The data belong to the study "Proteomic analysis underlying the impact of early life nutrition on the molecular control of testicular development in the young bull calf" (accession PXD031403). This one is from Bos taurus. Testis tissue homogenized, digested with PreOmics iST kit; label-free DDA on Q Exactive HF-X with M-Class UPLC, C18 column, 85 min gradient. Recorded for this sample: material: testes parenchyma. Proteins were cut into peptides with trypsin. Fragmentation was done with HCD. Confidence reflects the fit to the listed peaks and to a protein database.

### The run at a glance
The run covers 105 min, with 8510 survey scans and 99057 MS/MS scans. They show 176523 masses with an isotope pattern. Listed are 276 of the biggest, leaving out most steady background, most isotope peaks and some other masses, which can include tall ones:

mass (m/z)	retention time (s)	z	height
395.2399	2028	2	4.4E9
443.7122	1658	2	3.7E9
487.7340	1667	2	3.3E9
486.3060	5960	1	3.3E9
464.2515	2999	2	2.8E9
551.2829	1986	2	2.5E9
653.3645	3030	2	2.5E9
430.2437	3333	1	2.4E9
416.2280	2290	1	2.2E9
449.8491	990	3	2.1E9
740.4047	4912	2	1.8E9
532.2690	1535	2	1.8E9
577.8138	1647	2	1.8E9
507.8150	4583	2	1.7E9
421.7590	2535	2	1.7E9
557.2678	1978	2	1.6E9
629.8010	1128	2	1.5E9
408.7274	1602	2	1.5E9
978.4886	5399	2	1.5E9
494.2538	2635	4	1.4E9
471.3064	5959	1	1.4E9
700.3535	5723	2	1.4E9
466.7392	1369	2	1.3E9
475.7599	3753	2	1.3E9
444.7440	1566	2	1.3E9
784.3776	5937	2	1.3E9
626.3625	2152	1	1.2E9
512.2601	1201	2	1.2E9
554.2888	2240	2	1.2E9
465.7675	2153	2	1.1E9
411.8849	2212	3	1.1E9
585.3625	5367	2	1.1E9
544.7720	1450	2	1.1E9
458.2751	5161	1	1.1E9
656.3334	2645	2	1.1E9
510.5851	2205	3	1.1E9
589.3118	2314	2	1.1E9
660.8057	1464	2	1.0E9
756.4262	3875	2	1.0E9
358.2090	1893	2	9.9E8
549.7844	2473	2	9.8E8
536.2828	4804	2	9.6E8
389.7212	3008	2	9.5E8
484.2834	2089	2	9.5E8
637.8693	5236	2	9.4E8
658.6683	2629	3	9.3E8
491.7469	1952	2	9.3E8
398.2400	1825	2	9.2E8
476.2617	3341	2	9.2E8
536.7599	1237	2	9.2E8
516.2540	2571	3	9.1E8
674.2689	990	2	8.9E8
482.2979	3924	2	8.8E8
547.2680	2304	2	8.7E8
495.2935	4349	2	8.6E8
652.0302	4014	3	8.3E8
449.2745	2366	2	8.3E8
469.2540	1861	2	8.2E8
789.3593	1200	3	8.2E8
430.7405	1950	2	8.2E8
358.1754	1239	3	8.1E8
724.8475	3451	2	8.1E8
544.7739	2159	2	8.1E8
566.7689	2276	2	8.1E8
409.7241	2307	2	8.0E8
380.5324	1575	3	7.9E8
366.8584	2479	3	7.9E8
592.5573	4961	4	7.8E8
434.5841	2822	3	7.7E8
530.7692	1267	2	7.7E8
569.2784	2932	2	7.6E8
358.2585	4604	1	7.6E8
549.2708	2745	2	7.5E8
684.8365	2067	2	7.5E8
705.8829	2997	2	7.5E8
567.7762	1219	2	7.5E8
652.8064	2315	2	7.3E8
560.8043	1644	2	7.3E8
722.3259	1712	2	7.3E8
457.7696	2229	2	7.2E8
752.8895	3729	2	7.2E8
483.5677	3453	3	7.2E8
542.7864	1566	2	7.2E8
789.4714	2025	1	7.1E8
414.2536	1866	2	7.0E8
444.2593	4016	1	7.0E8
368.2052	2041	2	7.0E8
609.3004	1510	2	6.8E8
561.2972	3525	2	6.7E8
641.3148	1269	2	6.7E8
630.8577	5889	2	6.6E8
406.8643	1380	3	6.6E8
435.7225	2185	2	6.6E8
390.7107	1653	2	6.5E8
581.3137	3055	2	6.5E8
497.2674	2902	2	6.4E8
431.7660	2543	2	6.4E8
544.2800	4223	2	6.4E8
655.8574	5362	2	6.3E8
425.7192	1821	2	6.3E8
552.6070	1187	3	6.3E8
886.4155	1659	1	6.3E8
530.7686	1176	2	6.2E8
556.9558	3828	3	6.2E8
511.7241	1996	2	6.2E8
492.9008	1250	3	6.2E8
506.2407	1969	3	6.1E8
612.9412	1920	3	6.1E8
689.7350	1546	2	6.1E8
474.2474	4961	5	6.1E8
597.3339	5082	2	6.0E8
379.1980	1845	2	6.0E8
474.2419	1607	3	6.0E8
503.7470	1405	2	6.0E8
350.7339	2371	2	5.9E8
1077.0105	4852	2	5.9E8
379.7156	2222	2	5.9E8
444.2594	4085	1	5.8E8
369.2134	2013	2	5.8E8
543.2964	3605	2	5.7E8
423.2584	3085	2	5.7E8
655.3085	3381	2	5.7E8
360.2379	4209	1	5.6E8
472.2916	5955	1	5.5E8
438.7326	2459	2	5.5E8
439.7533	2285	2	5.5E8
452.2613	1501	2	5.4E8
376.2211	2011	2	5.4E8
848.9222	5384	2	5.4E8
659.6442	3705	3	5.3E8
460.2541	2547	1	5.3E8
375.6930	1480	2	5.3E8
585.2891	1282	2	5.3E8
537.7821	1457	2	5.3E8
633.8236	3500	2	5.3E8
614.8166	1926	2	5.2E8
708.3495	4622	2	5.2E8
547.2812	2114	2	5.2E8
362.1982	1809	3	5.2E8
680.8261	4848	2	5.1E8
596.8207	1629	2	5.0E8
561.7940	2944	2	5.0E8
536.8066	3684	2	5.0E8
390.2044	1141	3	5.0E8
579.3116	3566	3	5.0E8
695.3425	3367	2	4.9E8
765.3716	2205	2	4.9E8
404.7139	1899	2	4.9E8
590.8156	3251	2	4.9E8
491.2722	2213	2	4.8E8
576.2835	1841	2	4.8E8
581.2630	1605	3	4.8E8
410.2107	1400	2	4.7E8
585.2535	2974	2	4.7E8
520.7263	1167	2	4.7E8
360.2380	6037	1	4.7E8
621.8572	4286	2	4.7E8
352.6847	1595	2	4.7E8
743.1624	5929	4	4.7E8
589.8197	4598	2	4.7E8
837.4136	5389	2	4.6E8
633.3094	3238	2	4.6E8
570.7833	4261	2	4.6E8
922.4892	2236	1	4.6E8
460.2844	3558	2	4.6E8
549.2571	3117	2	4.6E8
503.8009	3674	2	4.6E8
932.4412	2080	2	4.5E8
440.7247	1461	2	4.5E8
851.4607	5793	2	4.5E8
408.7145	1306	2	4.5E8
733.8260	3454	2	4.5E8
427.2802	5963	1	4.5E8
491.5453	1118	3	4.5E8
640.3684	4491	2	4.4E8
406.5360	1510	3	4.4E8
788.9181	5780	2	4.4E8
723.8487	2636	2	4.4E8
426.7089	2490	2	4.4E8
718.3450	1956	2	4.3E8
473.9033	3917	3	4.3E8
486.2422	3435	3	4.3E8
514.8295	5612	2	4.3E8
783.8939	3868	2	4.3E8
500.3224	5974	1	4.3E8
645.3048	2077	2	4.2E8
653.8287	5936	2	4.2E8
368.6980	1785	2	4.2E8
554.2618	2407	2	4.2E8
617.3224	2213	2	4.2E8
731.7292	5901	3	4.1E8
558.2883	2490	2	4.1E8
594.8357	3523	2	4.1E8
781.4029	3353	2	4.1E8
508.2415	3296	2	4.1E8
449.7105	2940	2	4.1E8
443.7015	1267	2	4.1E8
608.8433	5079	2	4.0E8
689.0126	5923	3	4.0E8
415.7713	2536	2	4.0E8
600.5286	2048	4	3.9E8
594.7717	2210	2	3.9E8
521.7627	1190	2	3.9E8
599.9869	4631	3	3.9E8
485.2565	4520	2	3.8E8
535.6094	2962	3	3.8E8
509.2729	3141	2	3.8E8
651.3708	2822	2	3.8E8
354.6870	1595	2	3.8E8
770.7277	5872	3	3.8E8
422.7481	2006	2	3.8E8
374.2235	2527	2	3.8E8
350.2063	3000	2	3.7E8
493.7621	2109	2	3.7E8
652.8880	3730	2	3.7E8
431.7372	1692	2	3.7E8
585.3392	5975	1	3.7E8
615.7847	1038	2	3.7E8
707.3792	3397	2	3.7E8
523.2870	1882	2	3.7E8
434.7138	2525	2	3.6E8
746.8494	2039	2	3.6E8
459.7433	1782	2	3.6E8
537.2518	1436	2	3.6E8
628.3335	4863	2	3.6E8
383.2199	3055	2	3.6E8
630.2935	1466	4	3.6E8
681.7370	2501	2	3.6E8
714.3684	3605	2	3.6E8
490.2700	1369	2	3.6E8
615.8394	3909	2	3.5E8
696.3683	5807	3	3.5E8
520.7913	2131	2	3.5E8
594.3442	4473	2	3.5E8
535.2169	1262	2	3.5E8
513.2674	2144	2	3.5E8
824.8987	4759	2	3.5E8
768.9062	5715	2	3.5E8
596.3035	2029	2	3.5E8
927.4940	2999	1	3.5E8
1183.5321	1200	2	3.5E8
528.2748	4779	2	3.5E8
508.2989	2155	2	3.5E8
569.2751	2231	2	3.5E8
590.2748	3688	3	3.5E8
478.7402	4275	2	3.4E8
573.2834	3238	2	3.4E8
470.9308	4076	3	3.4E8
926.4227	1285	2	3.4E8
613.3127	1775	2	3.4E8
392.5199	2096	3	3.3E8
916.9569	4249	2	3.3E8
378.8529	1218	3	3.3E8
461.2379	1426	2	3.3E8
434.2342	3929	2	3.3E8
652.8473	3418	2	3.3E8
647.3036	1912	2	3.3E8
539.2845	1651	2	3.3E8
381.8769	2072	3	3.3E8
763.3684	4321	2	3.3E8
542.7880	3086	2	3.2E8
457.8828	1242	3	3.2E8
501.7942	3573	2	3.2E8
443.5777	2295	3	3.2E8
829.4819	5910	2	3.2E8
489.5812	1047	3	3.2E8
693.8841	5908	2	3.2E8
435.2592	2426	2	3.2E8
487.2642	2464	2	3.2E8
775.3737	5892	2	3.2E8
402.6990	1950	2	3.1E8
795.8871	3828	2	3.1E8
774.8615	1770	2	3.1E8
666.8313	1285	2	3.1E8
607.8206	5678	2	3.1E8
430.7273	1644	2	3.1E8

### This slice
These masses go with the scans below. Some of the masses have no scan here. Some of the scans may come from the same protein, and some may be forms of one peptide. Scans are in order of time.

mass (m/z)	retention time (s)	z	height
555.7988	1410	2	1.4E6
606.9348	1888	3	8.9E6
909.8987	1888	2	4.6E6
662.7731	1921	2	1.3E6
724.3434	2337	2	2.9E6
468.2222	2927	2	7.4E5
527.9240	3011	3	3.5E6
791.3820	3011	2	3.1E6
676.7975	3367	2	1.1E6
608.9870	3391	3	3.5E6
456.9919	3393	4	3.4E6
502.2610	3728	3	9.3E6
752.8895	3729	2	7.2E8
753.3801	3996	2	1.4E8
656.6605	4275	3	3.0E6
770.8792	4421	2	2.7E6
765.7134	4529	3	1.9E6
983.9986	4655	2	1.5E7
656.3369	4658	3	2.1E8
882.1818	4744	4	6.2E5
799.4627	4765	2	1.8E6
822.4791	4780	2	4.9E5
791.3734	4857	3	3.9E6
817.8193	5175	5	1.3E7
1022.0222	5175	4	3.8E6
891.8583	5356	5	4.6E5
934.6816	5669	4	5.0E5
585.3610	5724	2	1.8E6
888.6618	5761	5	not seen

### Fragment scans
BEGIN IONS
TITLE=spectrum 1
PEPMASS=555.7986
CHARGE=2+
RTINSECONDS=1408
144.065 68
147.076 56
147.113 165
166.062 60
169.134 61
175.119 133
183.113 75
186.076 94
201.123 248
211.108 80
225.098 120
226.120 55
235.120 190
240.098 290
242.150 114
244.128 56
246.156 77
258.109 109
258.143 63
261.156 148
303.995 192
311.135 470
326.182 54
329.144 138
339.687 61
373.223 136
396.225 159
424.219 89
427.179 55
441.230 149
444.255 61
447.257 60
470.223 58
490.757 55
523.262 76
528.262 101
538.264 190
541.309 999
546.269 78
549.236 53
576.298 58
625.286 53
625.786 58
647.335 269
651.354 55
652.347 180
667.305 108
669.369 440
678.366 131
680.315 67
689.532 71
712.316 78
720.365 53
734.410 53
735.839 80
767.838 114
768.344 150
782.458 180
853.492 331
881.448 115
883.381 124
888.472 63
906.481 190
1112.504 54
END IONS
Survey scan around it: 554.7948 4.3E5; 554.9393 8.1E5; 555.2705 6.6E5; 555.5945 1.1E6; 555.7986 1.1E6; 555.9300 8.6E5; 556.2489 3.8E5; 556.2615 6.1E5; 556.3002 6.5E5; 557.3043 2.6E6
Matched peaks: 175.119 -> y1+ +R; 373.223 -> y3+ +PT; 444.255 -> y4+ +A; 541.309 -> y5+ +P; 669.369 -> y6+ +Q; 782.458 -> y7+ +I; 853.492 -> y8+ +A; 258.109 -> b2+ +EQ; 329.144 -> b3+ +A; 651.354 -> y6-H2O+; 652.347 -> y6-NH3+; 326.182 -> y6-H2O++; 240.098 -> b2-H2O+; 311.135 -> b3-H2O+; 424.219 -> b4-H2O+; 720.365 -> b7-H2O+; 226.120 -> internal QP; 242.150 -> internal IQ
Candidate: EQAIQPAPTR
Certainty: 99%

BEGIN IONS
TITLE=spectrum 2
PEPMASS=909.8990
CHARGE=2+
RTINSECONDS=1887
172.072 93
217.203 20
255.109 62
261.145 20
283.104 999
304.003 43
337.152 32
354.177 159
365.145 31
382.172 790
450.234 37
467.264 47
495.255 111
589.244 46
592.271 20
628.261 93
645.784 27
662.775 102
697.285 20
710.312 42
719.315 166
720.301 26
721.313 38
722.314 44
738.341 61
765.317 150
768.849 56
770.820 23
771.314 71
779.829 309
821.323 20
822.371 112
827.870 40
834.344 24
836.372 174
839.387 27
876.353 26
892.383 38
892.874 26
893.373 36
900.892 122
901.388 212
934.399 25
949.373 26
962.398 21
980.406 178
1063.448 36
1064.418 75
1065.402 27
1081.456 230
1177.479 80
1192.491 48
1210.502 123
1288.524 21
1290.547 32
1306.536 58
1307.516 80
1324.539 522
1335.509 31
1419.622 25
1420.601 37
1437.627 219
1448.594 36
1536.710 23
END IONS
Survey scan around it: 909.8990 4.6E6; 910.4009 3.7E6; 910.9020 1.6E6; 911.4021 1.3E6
Matched peaks: 261.145 -> y2+ +LE; 628.261 -> y5+ +HDD; 765.317 -> y6+ +H; 893.373 -> y7+ +Q; 980.406 -> y8+ +S; 1081.456 -> y9+ +T; 1210.502 -> y10+ +E; 1324.539 -> y11+ +N; 662.775 -> y11++; 1437.627 -> y12+ +I; 719.315 -> y12++; 768.849 -> y13++ +V; 283.104 -> b3+ +D[Dehydrated]GQ; 382.172 -> b4+ +V; 495.255 -> b5+ +I; 738.341 -> b7+ +NE; 839.387 -> b8+ +T; 722.314 -> b13++; 779.829 -> b14++ +D; 836.372 -> b15++ +L; 876.353 -> y7-NH3+; 962.398 -> y8-H2O+; 1063.448 -> y9-H2O+; 1064.418 -> y9-NH3+; 1192.491 -> y10-H2O+; 1306.536 -> y11-H2O+; 1307.516 -> y11-NH3+; 1419.622 -> y12-H2O+; 1420.601 -> y12-NH3+; 710.312 -> y12-H2O++; 365.145 -> b4-NH3+; 592.271 -> b6-NH3+; 721.313 -> b7-NH3+; 822.371 -> b8-NH3+; 770.820 -> b14-H2O++; 771.314 -> b14-NH3++; 255.109 -> a3+; 354.177 -> a4+; 467.264 -> a5+; 900.892 -> p-H2O++; 901.388 -> p-NH3++
Candidate: D[Dehydrated]GQVINETSQHHDDLE
Certainty: 85%
Competing matches: something else [15%]

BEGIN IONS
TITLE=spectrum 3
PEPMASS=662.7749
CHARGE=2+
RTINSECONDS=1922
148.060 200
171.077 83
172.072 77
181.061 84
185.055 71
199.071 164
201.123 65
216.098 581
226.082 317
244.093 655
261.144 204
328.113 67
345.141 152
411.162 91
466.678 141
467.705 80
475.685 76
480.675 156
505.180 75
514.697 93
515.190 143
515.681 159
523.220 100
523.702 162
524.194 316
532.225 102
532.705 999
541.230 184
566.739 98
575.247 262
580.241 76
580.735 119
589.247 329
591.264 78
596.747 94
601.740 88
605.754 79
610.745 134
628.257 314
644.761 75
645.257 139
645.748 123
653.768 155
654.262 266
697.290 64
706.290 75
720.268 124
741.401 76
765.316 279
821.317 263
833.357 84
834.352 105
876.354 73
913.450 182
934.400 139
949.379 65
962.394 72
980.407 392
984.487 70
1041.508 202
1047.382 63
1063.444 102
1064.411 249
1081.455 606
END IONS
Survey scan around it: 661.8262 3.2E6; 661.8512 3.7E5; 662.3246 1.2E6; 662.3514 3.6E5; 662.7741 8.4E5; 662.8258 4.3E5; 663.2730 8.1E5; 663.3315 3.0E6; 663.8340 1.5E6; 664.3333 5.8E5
Relative to scan 2, the neutral mass is about 494.25 Da lighter. Shared peaks include that scan's y2+, y5+, y6+, y8+ and y9+. Moved by the same mass, divided by the ion's charge: scan 2's b7+ to 244.093 (b2+ here), b8+ to 345.141 (b3+ here), b14++ to 532.705 (b9++ here), b15++ to 589.247 (b10++ here).
Matched peaks: 148.060 -> y1+ +E; 261.144 -> y2+ +L; 628.257 -> y5+ +HDD; 765.316 -> y6+ +H; 980.407 -> y8+ +SQ; 1081.455 -> y9+ +T; 541.230 -> y9++; 605.754 -> y10++ +E; 244.093 -> b2+ +NE; 345.141 -> b3+ +T; 697.290 -> b6+ +SQH; 834.352 -> b7+ +H; 949.379 -> b8+ +D; 1064.411 -> b9+ +D; 532.705 -> b9++; 589.247 -> b10++ +L; 876.354 -> y7-NH3+; 962.394 -> y8-H2O+; 1063.444 -> y9-H2O+; 532.225 -> y9-H2O++; 596.747 -> y10-H2O++; 226.082 -> b2-H2O+; 328.113 -> b3-NH3+; 466.678 -> b8-NH3++; 1047.382 -> b9-NH3+; 523.702 -> b9-H2O++; 524.194 -> b9-NH3++; 580.241 -> b10-H2O++; 580.735 -> b10-NH3++; 216.098 -> a2+; 653.768 -> p-H2O++; 654.262 -> p-NH3++; 505.180 -> internal HHDD
Candidate: NETSQHHDDLE
Certainty: 99%

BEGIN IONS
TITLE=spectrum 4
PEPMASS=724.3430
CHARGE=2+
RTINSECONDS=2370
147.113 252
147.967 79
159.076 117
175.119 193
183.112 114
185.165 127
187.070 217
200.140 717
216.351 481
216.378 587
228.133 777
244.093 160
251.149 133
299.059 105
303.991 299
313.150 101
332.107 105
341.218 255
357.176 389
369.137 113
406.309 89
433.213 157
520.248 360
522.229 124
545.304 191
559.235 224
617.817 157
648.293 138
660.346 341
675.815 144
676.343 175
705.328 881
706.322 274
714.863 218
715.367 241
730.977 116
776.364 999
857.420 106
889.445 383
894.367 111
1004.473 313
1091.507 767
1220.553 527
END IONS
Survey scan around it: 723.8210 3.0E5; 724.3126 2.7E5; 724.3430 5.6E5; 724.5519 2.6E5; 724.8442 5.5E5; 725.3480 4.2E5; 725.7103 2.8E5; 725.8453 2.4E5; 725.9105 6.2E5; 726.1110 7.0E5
Matched peaks: 175.119 -> y1+ +R; 433.213 -> y5+; 520.248 -> y6+ +S; 705.328 -> y8+ +GQ; 776.364 -> y9+ +A; 889.445 -> y10+ +I; 1004.473 -> y11+ +D; 1091.507 -> y12+ +S; 1220.553 -> y13+ +E; 228.133 -> b2+ +NL; 357.176 -> b3+ +E; 559.235 -> b5+ +SD; 200.140 -> a2+; 332.107 -> internal ESD
Candidate: NLESDIAGQSGGSGR
Certainty: 99%

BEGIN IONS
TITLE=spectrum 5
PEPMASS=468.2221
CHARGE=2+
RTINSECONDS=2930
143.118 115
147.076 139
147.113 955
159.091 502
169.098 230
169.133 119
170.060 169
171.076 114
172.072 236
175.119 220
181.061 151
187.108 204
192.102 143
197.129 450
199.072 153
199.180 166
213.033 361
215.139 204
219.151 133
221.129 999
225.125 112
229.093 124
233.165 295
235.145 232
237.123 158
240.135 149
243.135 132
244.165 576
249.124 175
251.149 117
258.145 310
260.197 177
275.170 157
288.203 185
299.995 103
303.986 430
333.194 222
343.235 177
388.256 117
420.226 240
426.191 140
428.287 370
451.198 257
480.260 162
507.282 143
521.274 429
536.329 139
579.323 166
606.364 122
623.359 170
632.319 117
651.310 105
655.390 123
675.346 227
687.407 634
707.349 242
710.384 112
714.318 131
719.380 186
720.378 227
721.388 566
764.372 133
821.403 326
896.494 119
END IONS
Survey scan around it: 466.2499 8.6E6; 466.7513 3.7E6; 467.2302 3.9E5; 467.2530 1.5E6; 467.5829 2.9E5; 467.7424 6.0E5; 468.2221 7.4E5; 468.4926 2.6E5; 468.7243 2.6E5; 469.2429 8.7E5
Matched peaks: 147.113 -> y1+ +K; 333.194 -> y2+ +W; 420.226 -> y3+ +S; 521.274 -> y4+ +T; 707.349 -> y5+ +W; 764.372 -> y6+ +G; 821.403 -> y7+ +G; 172.072 -> b2+ +NG; 229.093 -> b3+ +G; 159.091 -> Imm-W
Candidate: NGGWTSWK
Certainty: 99%

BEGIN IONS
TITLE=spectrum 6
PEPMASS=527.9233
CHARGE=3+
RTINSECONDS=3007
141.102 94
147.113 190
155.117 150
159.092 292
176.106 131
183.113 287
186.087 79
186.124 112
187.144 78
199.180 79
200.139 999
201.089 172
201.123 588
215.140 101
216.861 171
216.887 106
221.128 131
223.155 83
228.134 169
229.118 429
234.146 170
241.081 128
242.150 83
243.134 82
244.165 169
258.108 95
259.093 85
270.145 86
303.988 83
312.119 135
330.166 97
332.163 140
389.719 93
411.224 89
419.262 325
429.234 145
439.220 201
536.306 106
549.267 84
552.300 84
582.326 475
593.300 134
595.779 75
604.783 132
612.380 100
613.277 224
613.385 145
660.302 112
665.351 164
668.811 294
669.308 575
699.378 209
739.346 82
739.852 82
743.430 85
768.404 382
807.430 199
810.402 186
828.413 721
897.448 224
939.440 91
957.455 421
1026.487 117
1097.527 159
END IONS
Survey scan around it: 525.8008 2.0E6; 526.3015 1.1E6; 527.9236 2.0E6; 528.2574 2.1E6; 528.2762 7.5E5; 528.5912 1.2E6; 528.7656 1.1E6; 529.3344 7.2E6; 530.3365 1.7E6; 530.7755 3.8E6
Matched peaks: 147.113 -> y1+ +K; 234.146 -> y2+ +S; 419.262 -> y3+ +K[Carbamidomethyl]; 582.326 -> y4+ +Y; 768.404 -> y5+ +W; 897.448 -> y6+ +E; 1026.487 -> y7+ +E; 1097.527 -> y8+ +A; 549.267 -> y8++; 228.134 -> b2+ +NL; 604.783 -> y9-H2O++; 668.811 -> y10-H2O++; 669.308 -> y10-NH3++; 200.139 -> a2+; 159.092 -> Imm-W
Candidate: NLQEAEEWYK[Carbamidomethyl]SK
Certainty: 90%

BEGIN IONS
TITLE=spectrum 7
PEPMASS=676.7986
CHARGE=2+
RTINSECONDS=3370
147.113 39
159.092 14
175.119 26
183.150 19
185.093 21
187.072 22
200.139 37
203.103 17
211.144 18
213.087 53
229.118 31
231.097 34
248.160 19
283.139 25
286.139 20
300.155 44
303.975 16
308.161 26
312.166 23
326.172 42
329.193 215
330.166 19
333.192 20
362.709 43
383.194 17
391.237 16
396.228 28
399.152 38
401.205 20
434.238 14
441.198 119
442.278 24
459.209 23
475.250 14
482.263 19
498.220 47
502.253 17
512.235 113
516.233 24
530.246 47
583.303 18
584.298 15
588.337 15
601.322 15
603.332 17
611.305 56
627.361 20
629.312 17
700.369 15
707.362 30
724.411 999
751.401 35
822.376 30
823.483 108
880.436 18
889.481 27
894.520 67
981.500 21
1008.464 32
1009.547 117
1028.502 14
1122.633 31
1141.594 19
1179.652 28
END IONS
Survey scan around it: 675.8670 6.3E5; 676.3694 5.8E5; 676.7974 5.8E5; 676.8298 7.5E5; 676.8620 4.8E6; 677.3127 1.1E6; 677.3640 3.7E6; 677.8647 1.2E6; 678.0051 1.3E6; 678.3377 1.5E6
Matched peaks: 175.119 -> y1+ +R; 333.192 -> y3+ +AS; 434.238 -> y4+ +T; 822.376 -> y7+ +DSW; 1008.464 -> y8+ +W; 159.092 -> Imm-W
Candidate: ASGEWDSWTASR
Certainty: 90%
Probably mixed in: ETIDAVPNAIPGR, 2+, precursor 676.86. Ions: 231.097 -> b2+; 329.193 -> y3+; 442.278 -> y4+; 459.209 -> b4+; 530.246 -> b5+; 627.361 -> y6+; 724.411 -> y7+; 823.483 -> y8+; 894.520 -> y9+; 1009.547 -> y10+; 1122.633 -> y11+

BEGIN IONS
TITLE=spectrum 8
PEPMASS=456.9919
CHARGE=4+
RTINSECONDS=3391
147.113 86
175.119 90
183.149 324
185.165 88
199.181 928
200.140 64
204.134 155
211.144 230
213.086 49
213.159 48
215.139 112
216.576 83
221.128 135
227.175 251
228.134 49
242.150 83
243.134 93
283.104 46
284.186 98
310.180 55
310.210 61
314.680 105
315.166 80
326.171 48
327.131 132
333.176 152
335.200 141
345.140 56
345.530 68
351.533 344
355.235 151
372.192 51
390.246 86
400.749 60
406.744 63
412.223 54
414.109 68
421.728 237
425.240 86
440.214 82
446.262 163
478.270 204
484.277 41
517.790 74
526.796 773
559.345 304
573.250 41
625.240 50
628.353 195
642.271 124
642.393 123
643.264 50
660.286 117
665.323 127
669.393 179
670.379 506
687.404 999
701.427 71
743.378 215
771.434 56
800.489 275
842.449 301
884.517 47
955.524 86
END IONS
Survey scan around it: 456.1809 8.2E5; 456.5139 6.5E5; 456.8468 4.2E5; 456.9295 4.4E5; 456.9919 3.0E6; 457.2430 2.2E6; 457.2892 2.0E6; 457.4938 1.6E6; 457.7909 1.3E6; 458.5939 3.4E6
Matched peaks: 175.119 -> y1+ +R; 390.246 -> y3+ +SK; 628.353 -> y5+ +TH; 314.680 -> y5++; 743.378 -> y6+ +D; 372.192 -> y6++; 842.449 -> y7+ +V; 421.728 -> y7++; 955.524 -> y8+ +L; 478.270 -> y8++; 526.796 -> y9++ +P; 351.533 -> y9+++; 345.140 -> b3+ +ETN; 573.250 -> b5+ +LD; 660.286 -> b6+ +S; 517.790 -> y9-H2O++; 213.086 -> b2-H2O+; 327.131 -> b3-H2O+; 440.214 -> b4-H2O+; 642.271 -> b6-H2O+; 310.210 -> internal PLV; 425.240 -> internal PLVD
Candidate: ETNLDSLPLVDTHSKR
Certainty: 99%
Probably mixed in: IIQLIEGK, 2+, precursor 457.29. Ions: 147.113 -> y1+; 204.134 -> y2+; 227.175 -> b2+; 333.176 -> y3+; 355.235 -> b3+; 446.262 -> y4+; 559.345 -> y5+; 687.404 -> y6+; 800.489 -> y7+

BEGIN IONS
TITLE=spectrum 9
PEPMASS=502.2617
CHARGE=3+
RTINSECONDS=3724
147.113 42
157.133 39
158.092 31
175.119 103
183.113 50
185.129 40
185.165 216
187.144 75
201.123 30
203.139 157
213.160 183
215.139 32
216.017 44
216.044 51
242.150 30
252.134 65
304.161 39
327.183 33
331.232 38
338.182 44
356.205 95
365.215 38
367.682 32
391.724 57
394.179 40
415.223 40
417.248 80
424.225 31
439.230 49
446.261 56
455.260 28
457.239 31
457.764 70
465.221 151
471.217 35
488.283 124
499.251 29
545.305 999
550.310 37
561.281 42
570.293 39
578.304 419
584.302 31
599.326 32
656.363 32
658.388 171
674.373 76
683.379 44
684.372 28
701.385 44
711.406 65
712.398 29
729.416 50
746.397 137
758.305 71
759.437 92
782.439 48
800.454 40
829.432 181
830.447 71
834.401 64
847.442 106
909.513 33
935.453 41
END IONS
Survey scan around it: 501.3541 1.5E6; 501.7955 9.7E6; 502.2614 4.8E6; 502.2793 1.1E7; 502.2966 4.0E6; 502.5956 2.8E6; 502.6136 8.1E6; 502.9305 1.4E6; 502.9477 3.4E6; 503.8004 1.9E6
Matched peaks: 147.113 -> y1+ +K; 331.232 -> y3+ +AL; 446.261 -> y4+ +D; 674.373 -> y6+ +EV; 834.401 -> y7+ +C[Carbamidomethyl]; 935.453 -> y8+ +T; 457.239 -> b4+; 656.363 -> y6-H2O+; 338.182 -> b3-H2O+; 439.230 -> b4-H2O+
Candidate: QVQTLTC[Carbamidomethyl]EVDALK
Certainty: 90%
Probably mixed in: NAAHALPATLGALER, 3+, precursor 502.28. Ions: 175.119 -> y1+; 304.161 -> y2+; 417.248 -> y3+; 465.221 -> b5+; 488.283 -> y4+; 545.305 -> y5+; 578.304 -> b6+; 658.388 -> y6+; 746.397 -> b8+; 759.437 -> y7+; 847.442 -> b9+

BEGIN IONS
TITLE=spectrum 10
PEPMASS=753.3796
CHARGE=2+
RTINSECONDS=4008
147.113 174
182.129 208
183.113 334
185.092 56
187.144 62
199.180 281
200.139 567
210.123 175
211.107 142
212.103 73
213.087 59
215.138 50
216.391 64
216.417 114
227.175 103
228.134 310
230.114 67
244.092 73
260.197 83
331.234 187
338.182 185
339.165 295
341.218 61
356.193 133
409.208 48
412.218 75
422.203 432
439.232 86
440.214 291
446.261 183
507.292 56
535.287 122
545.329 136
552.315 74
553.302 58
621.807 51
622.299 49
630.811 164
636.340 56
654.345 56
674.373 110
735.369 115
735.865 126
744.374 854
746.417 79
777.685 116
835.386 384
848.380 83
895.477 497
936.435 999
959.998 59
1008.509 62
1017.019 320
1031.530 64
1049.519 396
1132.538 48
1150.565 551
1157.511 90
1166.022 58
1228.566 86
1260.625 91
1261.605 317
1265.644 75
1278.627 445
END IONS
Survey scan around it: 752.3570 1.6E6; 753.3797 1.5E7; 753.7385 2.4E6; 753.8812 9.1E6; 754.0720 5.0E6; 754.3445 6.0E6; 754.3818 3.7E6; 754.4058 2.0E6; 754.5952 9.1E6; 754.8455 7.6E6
Matched peaks: none
Candidate: no peptide assigned

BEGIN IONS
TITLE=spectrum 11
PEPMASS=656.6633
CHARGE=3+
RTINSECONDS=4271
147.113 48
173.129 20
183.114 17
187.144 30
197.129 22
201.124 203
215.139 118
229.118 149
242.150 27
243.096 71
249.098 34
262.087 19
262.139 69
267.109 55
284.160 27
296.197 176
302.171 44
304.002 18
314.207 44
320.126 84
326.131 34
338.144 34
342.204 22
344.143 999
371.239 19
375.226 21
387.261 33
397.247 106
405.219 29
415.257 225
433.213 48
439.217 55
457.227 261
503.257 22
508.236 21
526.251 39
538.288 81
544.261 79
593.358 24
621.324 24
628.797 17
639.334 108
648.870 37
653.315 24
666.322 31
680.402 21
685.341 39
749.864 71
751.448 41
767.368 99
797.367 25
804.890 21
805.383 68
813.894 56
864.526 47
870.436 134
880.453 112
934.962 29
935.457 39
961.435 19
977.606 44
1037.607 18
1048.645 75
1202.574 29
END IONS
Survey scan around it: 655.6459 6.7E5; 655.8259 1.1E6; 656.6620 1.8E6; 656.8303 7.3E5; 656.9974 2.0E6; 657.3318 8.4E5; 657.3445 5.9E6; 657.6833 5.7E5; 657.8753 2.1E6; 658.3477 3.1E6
Matched peaks: 147.113 -> y1+ +K; 262.139 -> y2+ +D; 375.226 -> y3+ +I; 538.288 -> y4+ +Y; 653.315 -> y5+ +N[Deamidated]; 628.797 -> y10++; 685.341 -> y11++ +L; 749.864 -> y12++ +E; 813.894 -> y13++ +Q; 870.436 -> y14++ +L; 934.962 -> y15++ +E; 229.118 -> b2+ +VE; 342.204 -> b3+ +L; 804.890 -> y13-H2O++; 805.383 -> y13-NH3++; 201.124 -> a2+; 314.207 -> a3+; 935.457 -> y15++ iso1
Candidate: VELQELNDRFAN[Deamidated]YIDK
Certainty: 90%

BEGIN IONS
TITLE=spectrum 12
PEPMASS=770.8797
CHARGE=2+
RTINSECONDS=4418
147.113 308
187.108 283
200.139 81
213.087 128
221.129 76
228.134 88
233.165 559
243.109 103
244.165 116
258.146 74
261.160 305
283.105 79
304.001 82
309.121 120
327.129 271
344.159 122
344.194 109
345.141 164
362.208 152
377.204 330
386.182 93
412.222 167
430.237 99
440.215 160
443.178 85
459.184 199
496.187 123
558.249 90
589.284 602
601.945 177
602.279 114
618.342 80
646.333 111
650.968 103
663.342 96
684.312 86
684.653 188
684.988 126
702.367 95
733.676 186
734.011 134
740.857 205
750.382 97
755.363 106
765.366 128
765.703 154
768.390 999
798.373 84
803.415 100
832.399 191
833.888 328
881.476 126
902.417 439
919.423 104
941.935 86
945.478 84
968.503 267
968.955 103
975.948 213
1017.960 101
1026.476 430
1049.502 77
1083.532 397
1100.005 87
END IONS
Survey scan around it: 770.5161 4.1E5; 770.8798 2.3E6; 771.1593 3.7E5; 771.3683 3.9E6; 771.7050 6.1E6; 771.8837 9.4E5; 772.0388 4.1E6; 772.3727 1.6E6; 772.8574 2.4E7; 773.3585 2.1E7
Against scan 8, the neutral mass is about 284.19 Da lighter. The peaks in common include that scan's b3+. Shifted by that mass: that scan's y5+ to 344.159 (y3+ here), y6+ to 459.184 (y4+ here), y7+ to 558.249 (y5+ here).
Matched peaks: 243.109 -> y2+ +HS; 344.159 -> y3+ +T; 459.184 -> y4+ +D; 558.249 -> y5+ +V; 768.390 -> y7+ +PL; 881.476 -> y8+ +L; 968.503 -> y9+ +S; 1083.532 -> y10+ +D; 345.141 -> b3+ +ETN; 750.382 -> y7-H2O+; 213.087 -> b2-H2O+; 327.129 -> b3-H2O+; 440.215 -> b4-H2O+; 755.363 -> b7-H2O+; 663.342 -> internal PLVDTH
Candidate: ETNLDSLPLVDTHS
Certainty: 99%

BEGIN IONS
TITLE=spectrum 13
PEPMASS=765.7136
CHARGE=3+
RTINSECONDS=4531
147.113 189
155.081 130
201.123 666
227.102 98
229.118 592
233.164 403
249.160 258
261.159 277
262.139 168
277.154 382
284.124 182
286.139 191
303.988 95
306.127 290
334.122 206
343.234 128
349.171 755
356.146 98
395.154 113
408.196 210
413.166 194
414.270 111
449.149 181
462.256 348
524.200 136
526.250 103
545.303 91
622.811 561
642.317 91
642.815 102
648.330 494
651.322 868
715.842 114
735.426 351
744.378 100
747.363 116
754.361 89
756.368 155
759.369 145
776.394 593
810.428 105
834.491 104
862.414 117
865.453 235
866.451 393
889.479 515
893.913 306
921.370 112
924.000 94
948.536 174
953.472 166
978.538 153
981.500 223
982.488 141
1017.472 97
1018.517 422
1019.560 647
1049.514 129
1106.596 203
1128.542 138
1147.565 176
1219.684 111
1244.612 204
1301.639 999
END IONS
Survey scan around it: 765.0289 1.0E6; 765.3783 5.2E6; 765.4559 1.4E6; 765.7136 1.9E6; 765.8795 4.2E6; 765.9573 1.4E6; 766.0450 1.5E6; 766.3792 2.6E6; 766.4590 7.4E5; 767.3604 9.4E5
Matched peaks: 147.113 -> y1+ +K; 343.234 -> y3+ +PV; 414.270 -> y4+ +A; 865.453 -> y8+; 978.538 -> y9+ +I; 1106.596 -> y10+ +Q; 1219.684 -> y11+ +I; 810.428 -> y15++; 924.000 -> y17++ +LN; 981.500 -> y18++ +D; 334.122 -> b2+ +M[Oxidation]W; 449.149 -> b3+ +D; 306.127 -> a2+; 744.378 -> p-CH4SO+++
Candidate: M[Oxidation]WDLNSNQAIQIAQHDAPVK
Certainty: 99%
Probably mixed in: VEGPEEIQWLSDK, 2+, precursor 765.38. Ions: 229.118 -> b2+; 262.139 -> y2+; 286.139 -> b3+; 349.171 -> y3+; 462.256 -> y4+; 648.330 -> y5+; 754.361 -> b7+; 776.394 -> y6+; 889.479 -> y7+; 1018.517 -> y8+; 1147.565 -> y9+; 1244.612 -> y10+; 1301.639 -> y11+

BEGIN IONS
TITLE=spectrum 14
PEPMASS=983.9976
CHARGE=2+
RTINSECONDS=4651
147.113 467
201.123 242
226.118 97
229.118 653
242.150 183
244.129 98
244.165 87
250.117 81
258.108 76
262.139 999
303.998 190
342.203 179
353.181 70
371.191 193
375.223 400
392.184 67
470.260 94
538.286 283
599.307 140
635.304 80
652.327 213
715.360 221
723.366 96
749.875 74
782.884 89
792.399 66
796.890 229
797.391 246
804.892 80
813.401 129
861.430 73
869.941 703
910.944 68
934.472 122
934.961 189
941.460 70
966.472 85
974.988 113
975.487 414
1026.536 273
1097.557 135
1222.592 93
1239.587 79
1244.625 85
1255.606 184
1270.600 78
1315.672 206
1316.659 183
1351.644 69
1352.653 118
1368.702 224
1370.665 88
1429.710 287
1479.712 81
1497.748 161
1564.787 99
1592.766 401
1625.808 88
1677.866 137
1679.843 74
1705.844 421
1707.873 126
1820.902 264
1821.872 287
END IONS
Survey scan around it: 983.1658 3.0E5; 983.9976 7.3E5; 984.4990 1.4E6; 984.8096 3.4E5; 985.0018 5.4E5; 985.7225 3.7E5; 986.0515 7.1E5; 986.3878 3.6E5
Relative to scan 11, the neutral mass is about 0.99 Da lighter. The peaks in common include that scan's b2+, b3+, y1+, y2+, y3+ and y4+. Shifted by that mass, divided by the ion's charge: scan 11's y5+ to 652.327, y13++ to 813.401, y14++ to 869.941, y15++ to 934.472.
Matched peaks: 147.113 -> y1+ +K; 262.139 -> y2+ +D; 375.223 -> y3+ +I; 538.286 -> y4+ +Y; 652.327 -> y5+ +N; 723.366 -> y6+ +A; 1026.536 -> y8+ +RF; 1255.606 -> y10+ +ND; 1368.702 -> y11+ +L; 1497.748 -> y12+ +E; 1625.808 -> y13+ +Q; 813.401 -> y13++; 869.941 -> y14++ +L; 934.472 -> y15++ +E; 229.118 -> b2+ +VE; 342.203 -> b3+ +L; 470.260 -> b4+ +Q; 599.307 -> b5+ +E; 941.460 -> b8+ +LND; 1097.557 -> b9+ +R; 1244.625 -> b10+ +F; 1315.672 -> b11+ +A; 1429.710 -> b12+ +N; 715.360 -> b12++; 1592.766 -> b13+ +Y; 796.890 -> b13++; 1705.844 -> b14+ +I; 1820.902 -> b15+ +D; 910.944 -> b15++; 244.129 -> y2-H2O+; 635.304 -> y5-NH3+; 1479.712 -> y12-H2O+; 804.892 -> y13-NH3++; 861.430 -> y14-NH3++; 201.123 -> a2+; 1677.866 -> a14+; 974.988 -> p-H2O++; 975.487 -> p-NH3++; 242.150 -> internal LQ; 258.108 -> internal QE; 353.181 -> internal ELQ-H2O; 371.191 -> internal ELQ; 392.184 -> internal YID; 797.391 -> b13++ iso1
Candidate: VELQELNDRFANYIDK
Certainty: 99%

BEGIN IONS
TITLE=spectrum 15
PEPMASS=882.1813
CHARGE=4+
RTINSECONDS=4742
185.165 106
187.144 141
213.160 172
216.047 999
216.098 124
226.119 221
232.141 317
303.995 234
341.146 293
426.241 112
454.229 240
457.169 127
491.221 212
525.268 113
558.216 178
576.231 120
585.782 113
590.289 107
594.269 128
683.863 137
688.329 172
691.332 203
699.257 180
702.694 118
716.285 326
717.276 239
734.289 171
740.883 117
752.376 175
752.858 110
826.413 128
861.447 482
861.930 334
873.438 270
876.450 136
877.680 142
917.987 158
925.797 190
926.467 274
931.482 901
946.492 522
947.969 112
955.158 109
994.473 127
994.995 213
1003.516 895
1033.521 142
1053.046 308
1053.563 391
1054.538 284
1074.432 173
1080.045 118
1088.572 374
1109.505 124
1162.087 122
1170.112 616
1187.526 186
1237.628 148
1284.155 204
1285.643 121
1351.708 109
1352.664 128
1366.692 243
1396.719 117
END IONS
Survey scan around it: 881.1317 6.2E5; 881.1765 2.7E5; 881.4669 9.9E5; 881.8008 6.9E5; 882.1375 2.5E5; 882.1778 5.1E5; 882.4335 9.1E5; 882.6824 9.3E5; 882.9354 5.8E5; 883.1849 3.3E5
Matched peaks: 232.141 -> y2+ +GR; 491.221 -> y5+ +GSD; 590.289 -> y6+ +V; 691.332 -> y7+ +T; 1033.521 -> y11+; 1366.692 -> y14+ +PVH; 683.863 -> y14++; 752.376 -> y15++ +H; 861.447 -> y17++ +AF; 917.987 -> y18++ +I; 946.492 -> y19++ +G; 1003.516 -> y20++ +N; 1053.046 -> y21++ +V; 1088.572 -> y22++ +A; 1170.112 -> y23++ +Y; 1284.155 -> y25++ +DI; 1396.719 -> y27++ +PQ; 931.482 -> y27+++; 955.158 -> y28+++ +A; 576.231 -> b6+; 734.289 -> b8+ +SA; 1074.432 -> b11+ +PQD; 1187.526 -> b12+ +I; 994.995 -> y20-NH3++; 1080.045 -> y22-NH3++; 457.169 -> b5-H2O+; 558.216 -> b6-H2O+; 716.285 -> b8-H2O+; 717.276 -> b8-NH3+; 877.680 -> p-H2O++++; 216.098 -> internal TN; 226.119 -> internal PQ; 341.146 -> internal PQD; 454.229 -> internal PQDI; 688.329 -> internal PQDIYA
Candidate: SN[Deamidated]GTNTSAPQDIYAVNGIAFHPVHGTLATVGSDGR
Certainty: 85%
Competing matches: SNGTN[Deamidated]TSAPQDIYAVNGIAFHPVHGTLATVGSDGR [10%]

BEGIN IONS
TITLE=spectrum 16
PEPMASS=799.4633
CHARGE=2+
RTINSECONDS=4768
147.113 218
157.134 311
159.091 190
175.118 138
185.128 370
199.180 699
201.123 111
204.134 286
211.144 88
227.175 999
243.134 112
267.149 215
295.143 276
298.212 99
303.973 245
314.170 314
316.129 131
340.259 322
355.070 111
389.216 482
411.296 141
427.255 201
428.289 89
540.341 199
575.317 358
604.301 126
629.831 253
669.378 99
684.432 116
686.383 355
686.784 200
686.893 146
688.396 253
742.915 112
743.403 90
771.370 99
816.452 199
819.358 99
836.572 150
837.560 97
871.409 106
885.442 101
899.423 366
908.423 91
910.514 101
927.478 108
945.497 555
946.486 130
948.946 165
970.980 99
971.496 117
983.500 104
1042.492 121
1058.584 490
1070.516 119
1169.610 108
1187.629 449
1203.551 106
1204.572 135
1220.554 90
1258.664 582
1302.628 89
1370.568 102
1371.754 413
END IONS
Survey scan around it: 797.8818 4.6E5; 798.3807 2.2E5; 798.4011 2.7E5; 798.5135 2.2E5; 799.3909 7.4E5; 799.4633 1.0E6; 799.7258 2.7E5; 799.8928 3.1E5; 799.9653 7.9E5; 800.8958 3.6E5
Matched peaks: 147.113 -> y1+ +K; 204.134 -> y2+ +G; 389.216 -> y4+ +GQ; 575.317 -> y5+ +K[Carboxymethyl]; 688.396 -> y6+ +L; 816.452 -> y7+ +Q; 945.497 -> y8+ +E; 1058.584 -> y9+ +L; 1187.629 -> y10+ +E; 1258.664 -> y11+ +A; 629.831 -> y11++; 1371.754 -> y12+ +L; 686.383 -> y12++; 742.915 -> y13++ +L; 227.175 -> b2+ +IL; 340.259 -> b3+ +L; 411.296 -> b4+ +A; 540.341 -> b5+ +E; 910.514 -> b8+ +LEQ; 927.478 -> y8-H2O+; 1169.610 -> y10-H2O+; 199.180 -> a2+; 157.134 -> internal LA-CO; 185.128 -> internal LA; 243.134 -> internal EL; 298.212 -> internal LLA; 314.170 -> internal LAE; 427.255 -> internal LLAE
Candidate: ILLAELEQLK[Carboxymethyl]GQGK
Certainty: 75%
Competing matches: something else [25%]

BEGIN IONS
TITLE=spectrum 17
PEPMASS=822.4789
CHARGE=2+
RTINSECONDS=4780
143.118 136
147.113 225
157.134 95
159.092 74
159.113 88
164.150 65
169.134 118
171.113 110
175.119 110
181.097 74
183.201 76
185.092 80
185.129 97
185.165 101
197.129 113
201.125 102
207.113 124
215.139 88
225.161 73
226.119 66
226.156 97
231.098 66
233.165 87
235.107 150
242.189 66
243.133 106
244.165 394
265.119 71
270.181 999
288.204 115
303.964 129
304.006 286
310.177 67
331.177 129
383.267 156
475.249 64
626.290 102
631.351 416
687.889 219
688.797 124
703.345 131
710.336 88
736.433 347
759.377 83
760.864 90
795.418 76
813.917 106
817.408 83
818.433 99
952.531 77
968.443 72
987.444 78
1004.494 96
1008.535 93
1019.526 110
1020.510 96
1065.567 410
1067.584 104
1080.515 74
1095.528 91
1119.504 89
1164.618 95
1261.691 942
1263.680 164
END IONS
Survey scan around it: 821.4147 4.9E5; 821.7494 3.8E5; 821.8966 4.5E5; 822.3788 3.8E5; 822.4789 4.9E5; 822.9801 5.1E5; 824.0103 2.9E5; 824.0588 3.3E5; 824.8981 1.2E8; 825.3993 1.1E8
Matched peaks: 147.113 -> y1+ +K; 244.165 -> y2+ +P; 736.433 -> y7+; 1008.535 -> y11+; 1065.567 -> y12+ +G; 1261.691 -> y14+ +PV; 631.351 -> y14++; 687.889 -> y15++ +L; 171.113 -> b2+ +GL; 270.181 -> b3+ +V; 383.267 -> b4+ +L; 226.156 -> y2-H2O+; 143.118 -> a2+; 242.189 -> a3+; 169.134 -> internal PV-CO; 197.129 -> internal PV; 226.119 -> internal QP
Candidate: GLVLPVGGGSAPGPLQPK
Certainty: 99%

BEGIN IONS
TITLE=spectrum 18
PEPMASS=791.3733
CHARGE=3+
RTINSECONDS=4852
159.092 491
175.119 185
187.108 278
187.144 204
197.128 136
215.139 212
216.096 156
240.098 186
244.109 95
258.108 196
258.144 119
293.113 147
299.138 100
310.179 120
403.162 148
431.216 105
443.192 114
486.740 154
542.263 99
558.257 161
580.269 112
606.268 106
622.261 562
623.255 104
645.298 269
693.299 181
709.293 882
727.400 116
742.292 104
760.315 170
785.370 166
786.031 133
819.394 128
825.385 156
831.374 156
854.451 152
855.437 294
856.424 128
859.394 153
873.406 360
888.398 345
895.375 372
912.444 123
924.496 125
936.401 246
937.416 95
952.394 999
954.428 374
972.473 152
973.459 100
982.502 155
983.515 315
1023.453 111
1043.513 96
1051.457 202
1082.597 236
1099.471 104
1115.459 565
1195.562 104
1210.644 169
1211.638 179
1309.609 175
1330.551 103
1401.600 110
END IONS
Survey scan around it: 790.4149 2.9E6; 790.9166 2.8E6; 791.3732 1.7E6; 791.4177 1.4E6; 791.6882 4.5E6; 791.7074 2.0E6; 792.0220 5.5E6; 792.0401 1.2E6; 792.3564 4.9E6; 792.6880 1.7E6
Matched peaks: 310.179 -> y2+ +YK; 825.385 -> y6+; 954.428 -> y7+ +E; 1195.562 -> y9+ +LQ; 1309.609 -> y10+ +N; 819.394 -> y13++ +AAK[Carboxymethyl]; 912.444 -> y15++ +SV; 936.401 -> y7-H2O+; 240.098 -> b2-NH3+; 403.162 -> b3-NH3+; 859.394 -> b8-H2O+; 580.269 -> b10-H2O++; 1023.453 -> b17-NH3++; 785.370 -> p-H2O+++; 258.144 -> internal SVA; 159.092 -> Imm-W
Candidate: QQYESVAAK[Carboxymethyl]NLQEAEEWYK
Certainty: 40%
Competing matches: something else [60%]

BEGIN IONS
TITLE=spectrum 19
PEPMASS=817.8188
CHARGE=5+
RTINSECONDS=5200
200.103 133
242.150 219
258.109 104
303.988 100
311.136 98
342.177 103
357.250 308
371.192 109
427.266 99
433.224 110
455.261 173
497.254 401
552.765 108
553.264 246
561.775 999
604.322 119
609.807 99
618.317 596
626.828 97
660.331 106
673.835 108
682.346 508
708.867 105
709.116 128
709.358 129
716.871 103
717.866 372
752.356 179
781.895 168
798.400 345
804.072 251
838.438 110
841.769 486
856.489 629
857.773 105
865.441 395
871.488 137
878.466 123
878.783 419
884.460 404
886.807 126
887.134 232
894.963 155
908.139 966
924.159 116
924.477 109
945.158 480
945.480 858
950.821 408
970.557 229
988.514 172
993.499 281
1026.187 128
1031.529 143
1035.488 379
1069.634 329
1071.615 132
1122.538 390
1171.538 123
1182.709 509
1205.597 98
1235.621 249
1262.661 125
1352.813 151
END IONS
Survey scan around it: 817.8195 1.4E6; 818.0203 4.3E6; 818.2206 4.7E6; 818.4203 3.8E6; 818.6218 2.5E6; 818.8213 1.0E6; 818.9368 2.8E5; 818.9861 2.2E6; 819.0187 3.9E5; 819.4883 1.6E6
Matched peaks: 856.489 -> y8+; 1071.615 -> y10+ +SK; 716.871 -> y13++ +M[Oxidation]DV; 894.963 -> y16++ +QID; 1205.597 -> y21++; 804.072 -> y21+++; 841.769 -> y22+++ +I; 884.460 -> y23+++ +Q; 908.139 -> y24+++ +A; 950.821 -> y25+++ +Q; 988.514 -> y26+++ +L; 1031.529 -> y27+++ +E; 752.356 -> b6+; 865.441 -> b7+ +I; 433.224 -> b7++; 993.499 -> b8+ +Q; 497.254 -> b8++; 1122.538 -> b9+ +E; 561.775 -> b9++; 1235.621 -> b10+ +L; 618.317 -> b10++; 682.346 -> b11++ +Q; 717.866 -> b12++ +A; 781.895 -> b13++ +Q; 838.438 -> b14++ +I; 552.765 -> b9-H2O++; 553.264 -> b9-NH3++; 609.807 -> b10-NH3++; 673.835 -> b11-NH3++; 709.358 -> b12-NH3++; 200.103 -> internal QA; 242.150 -> internal IQ; 258.109 -> internal QE; 371.192 -> internal EIQ
Candidate: KLHDEEIQELQAQIQEQHVQIDM[Oxidation]DVSKPDLTAALR
Certainty: 90%

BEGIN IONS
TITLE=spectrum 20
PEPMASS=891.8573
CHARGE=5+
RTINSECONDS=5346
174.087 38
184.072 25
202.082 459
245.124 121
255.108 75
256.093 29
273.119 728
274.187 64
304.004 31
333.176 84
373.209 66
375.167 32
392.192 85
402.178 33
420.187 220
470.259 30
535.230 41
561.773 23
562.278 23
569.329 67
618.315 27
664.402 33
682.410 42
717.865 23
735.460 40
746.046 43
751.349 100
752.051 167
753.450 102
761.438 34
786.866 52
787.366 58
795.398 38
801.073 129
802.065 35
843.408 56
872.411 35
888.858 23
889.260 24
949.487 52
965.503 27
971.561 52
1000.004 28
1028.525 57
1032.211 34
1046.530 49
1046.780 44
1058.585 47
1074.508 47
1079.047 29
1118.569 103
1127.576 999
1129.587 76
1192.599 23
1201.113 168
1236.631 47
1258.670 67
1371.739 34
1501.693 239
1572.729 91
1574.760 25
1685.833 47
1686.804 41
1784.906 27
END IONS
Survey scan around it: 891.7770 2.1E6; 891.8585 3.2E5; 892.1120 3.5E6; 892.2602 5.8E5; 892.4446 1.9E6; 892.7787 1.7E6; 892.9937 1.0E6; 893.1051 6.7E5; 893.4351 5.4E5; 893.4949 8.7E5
Against scan 19, the neutral mass is about 370.19 Da heavier. The peaks in common include scan 19's b9++, b10++ and b12++.
Matched peaks: 274.187 -> y2+ +VR; 1129.587 -> y20++; 561.773 -> b9++; 618.315 -> b10++ +L; 717.865 -> b12++ +QA; 1784.906 -> y16-H2O+; 562.278 -> b9++ iso1
Candidate: KLHDEEIQELQAQIQEQHVQIDM[Oxidation]DVSKPDLTAALRDVR
Certainty: 60%
Competing matches: something else [40%]

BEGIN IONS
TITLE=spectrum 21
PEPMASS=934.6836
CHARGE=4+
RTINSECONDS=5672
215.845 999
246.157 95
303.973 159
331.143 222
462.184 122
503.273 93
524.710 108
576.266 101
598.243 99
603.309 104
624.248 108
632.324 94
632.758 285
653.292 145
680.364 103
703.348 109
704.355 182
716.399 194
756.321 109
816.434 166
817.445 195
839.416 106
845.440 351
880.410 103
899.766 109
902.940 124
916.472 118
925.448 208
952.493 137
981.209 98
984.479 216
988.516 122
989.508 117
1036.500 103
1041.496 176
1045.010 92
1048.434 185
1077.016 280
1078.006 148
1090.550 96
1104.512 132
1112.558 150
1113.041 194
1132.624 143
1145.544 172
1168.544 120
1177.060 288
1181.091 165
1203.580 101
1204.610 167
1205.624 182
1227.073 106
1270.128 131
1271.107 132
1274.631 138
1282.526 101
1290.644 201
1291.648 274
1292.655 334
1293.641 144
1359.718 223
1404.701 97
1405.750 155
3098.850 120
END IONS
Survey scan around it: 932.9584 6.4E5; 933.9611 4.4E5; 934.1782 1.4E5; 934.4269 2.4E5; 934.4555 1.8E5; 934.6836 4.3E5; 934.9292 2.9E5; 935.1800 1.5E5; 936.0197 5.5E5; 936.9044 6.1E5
Matched peaks: 1290.644 -> y10+; 902.940 -> y15++; 984.479 -> y16++ +Y; 1041.496 -> y17++ +N; 1077.016 -> y18++ +A; 1112.558 -> y19++ +A; 1177.060 -> y20++ +E; 1270.128 -> y22++ +SV; 1048.434 -> b8+; 524.710 -> b8++; 598.243 -> b9++ +F; 1282.526 -> b10+ +S; 1168.544 -> y20-NH3++; 632.758 -> b10-H2O++; 1291.648 -> y10+ iso1; 1292.655 -> y10+ iso2
Candidate: QMREMEENFSVEAANYQDTIGRLQDEIQNM[Oxidation]K picked at isotope +2
Certainty: 90%

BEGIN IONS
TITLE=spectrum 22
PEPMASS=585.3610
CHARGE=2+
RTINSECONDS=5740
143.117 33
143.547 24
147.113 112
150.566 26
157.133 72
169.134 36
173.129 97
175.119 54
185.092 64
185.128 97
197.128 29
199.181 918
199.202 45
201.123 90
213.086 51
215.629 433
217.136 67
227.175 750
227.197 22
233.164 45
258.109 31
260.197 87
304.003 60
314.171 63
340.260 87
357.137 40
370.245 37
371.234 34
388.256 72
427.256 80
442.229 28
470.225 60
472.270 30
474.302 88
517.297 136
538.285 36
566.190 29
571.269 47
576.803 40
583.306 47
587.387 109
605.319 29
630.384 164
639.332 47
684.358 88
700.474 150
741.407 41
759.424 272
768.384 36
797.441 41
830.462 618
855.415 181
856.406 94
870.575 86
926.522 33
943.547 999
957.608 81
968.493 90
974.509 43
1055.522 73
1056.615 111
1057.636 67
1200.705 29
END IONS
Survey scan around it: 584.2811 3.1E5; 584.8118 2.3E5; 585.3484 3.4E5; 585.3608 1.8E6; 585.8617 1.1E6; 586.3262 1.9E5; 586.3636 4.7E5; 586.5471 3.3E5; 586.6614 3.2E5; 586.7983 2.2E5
Matched peaks: 147.113 -> y1+ +K; 260.197 -> y2+ +L; 388.256 -> y3+ +Q; 517.297 -> y4+ +E; 630.384 -> y5+ +L; 759.424 -> y6+ +E; 830.462 -> y7+ +A; 943.547 -> y8+ +L; 227.175 -> b2+ +IL; 340.260 -> b3+ +L; 370.245 -> y3-H2O+; 926.522 -> y8-NH3+; 199.181 -> a2+; 157.133 -> internal LA-CO; 185.128 -> internal LA; 258.109 -> internal EQ; 314.171 -> internal LAE; 427.256 -> internal LLAE
Candidate: ILLAELEQLK
Certainty: 99%
Probably mixed in: DPSGLLISVIR, 2+, precursor 585.35. Ions: 175.119 -> y1+; 213.086 -> b2+; 470.225 -> b5+; 474.302 -> y4+; 583.306 -> b6+; 587.387 -> y5+; 700.474 -> y6+; 870.575 -> y8+; 957.608 -> y9+

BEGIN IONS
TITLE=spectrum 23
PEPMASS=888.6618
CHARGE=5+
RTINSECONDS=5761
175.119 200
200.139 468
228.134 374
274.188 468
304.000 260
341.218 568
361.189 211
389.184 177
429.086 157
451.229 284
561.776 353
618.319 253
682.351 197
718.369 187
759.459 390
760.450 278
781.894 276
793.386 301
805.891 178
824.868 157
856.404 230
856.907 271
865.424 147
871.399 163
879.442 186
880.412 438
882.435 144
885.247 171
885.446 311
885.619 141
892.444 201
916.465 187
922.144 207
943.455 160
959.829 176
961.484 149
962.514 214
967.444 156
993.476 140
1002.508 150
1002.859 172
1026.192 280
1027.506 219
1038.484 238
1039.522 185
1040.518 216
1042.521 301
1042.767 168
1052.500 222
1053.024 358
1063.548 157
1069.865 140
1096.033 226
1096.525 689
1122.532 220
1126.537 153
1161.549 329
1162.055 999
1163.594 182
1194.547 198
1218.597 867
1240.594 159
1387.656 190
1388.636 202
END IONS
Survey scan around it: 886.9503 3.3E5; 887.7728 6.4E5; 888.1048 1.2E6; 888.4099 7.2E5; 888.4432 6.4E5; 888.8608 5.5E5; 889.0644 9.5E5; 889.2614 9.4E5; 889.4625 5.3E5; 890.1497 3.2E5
Compared with scan 19, this peptide measures about 354.21 Da heavier. Recurring here: that scan's b7+, b9+, b9++, b10++, b11++ and b13++. Shifted by that mass, divided by the ion's charge: that scan's y21+++ to 922.144 (y24+++ here), y22+++ to 959.829 (y25+++ here), y24+++ to 1026.192 (y27+++ here).
Matched peaks: 175.119 -> y1+ +R; 274.188 -> y2+ +V; 879.442 -> y23+++; 922.144 -> y24+++ +Q; 959.829 -> y25+++ +I; 1002.508 -> y26+++ +Q; 1026.192 -> y27+++ +A; 865.424 -> b7+; 1122.532 -> b9+ +QE; 561.776 -> b9++; 618.319 -> b10++ +L; 682.351 -> b11++ +Q; 781.894 -> b13++ +AQ; 1063.548 -> y19-NH3++; 1218.597 -> b10-NH3+; 885.247 -> p-NH3^5; 341.218 -> internal VQI; 885.446 -> p-NH3^5 iso1
Candidate: KLHDEEIQELQAQIQEQHVQIDMDVSKPDLTAALRDVR
Certainty: 90%

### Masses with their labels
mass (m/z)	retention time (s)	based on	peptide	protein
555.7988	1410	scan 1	EQAIQPAPTR	SH3D19
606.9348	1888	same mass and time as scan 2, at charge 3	D[Dehydrated]GQVINETSQHHDDLE	VIM
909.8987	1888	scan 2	D[Dehydrated]GQVINETSQHHDDLE	VIM
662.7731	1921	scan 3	NETSQHHDDLE	VIM
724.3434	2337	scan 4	NLESDIAGQSGGSGR	SH3D19
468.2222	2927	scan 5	NGGWTSWK	GRHPR
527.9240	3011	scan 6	NLQEAEEWYK[Carbamidomethyl]SK	VIM (or a close relative)
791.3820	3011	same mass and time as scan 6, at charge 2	NLQEAEEWYK[Carbamidomethyl]SK	VIM (or a close relative)
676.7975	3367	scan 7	ASGEWDSWTASR	SH3D19
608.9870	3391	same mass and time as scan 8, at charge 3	ETNLDSLPLVDTHSKR	VIM
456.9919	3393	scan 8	ETNLDSLPLVDTHSKR	VIM
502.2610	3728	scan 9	QVQTLTC[Carbamidomethyl]EVDALK	VIM
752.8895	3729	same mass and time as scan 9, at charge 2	QVQTLTC[Carbamidomethyl]EVDALK	VIM
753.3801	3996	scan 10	unknown	-
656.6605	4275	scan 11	VELQELNDRFAN[Deamidated]YIDK	VIM
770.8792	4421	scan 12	ETNLDSLPLVDTHS	VIM
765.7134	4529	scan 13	M[Oxidation]WDLNSNQAIQIAQHDAPVK	RAE1
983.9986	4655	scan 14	VELQELNDRFANYIDK	VIM
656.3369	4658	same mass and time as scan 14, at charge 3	VELQELNDRFANYIDK	VIM
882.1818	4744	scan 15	SN[Deamidated]GTNTSAPQDIYAVNGIAFHPVHGTLATVGSDGR (site uncertain)	RAE1
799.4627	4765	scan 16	ILLAELEQLK[Carboxymethyl]GQGK (uncertain)	VIM, if the peptide is right
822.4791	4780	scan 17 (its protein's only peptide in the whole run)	GLVLPVGGGSAPGPLQPK	MED25 (rests on one peptide)
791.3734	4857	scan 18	QQYESVAAK[Carboxymethyl]NLQEAEEWYK (only a guess)	VIM, if the peptide is right
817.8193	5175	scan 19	KLHDEEIQELQAQIQEQHVQIDM[Oxidation]DVSKPDLTAALR	VIM
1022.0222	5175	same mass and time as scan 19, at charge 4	KLHDEEIQELQAQIQEQHVQIDM[Oxidation]DVSKPDLTAALR	VIM
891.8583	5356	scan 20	KLHDEEIQELQAQIQEQHVQIDM[Oxidation]DVSKPDLTAALRDVR (uncertain)	VIM, if the peptide is right
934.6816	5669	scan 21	QMREMEENFSVEAANYQDTIGRLQDEIQNM[Oxidation]K picked at isotope +2	VIM
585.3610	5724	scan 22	ILLAELEQLK	VIM
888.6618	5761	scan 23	KLHDEEIQELQAQIQEQHVQIDMDVSKPDLTAALRDVR	VIM

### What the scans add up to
- Scans 1, 4 and 7: 3 peptides of SH3 domain containing 19 (SH3D19, A0AAA9S1V3). These scans cover residues 338-349, 515-524 and 575-589 of its 1060 residues.
- Scans 2, 3, 6, 8, 9, 11, 12, 14, 19, 21, 22 and 23: 11 peptides of Vimentin (VIM, P48616). These scans cover residues 105-120, 130-139, 236-273, 283-294, 322-334, 343-373, 425-440 and 451-466 of its 466 residues. 1 of the peptides could also come from a close relative. Scans 16, 18 and 20 may belong here too.
- Scans 13 and 15: 2 peptides of mRNA export factor (RAE1, Q5E9A4). These scans cover residues 112-131 and 262-296 of its 368 residues.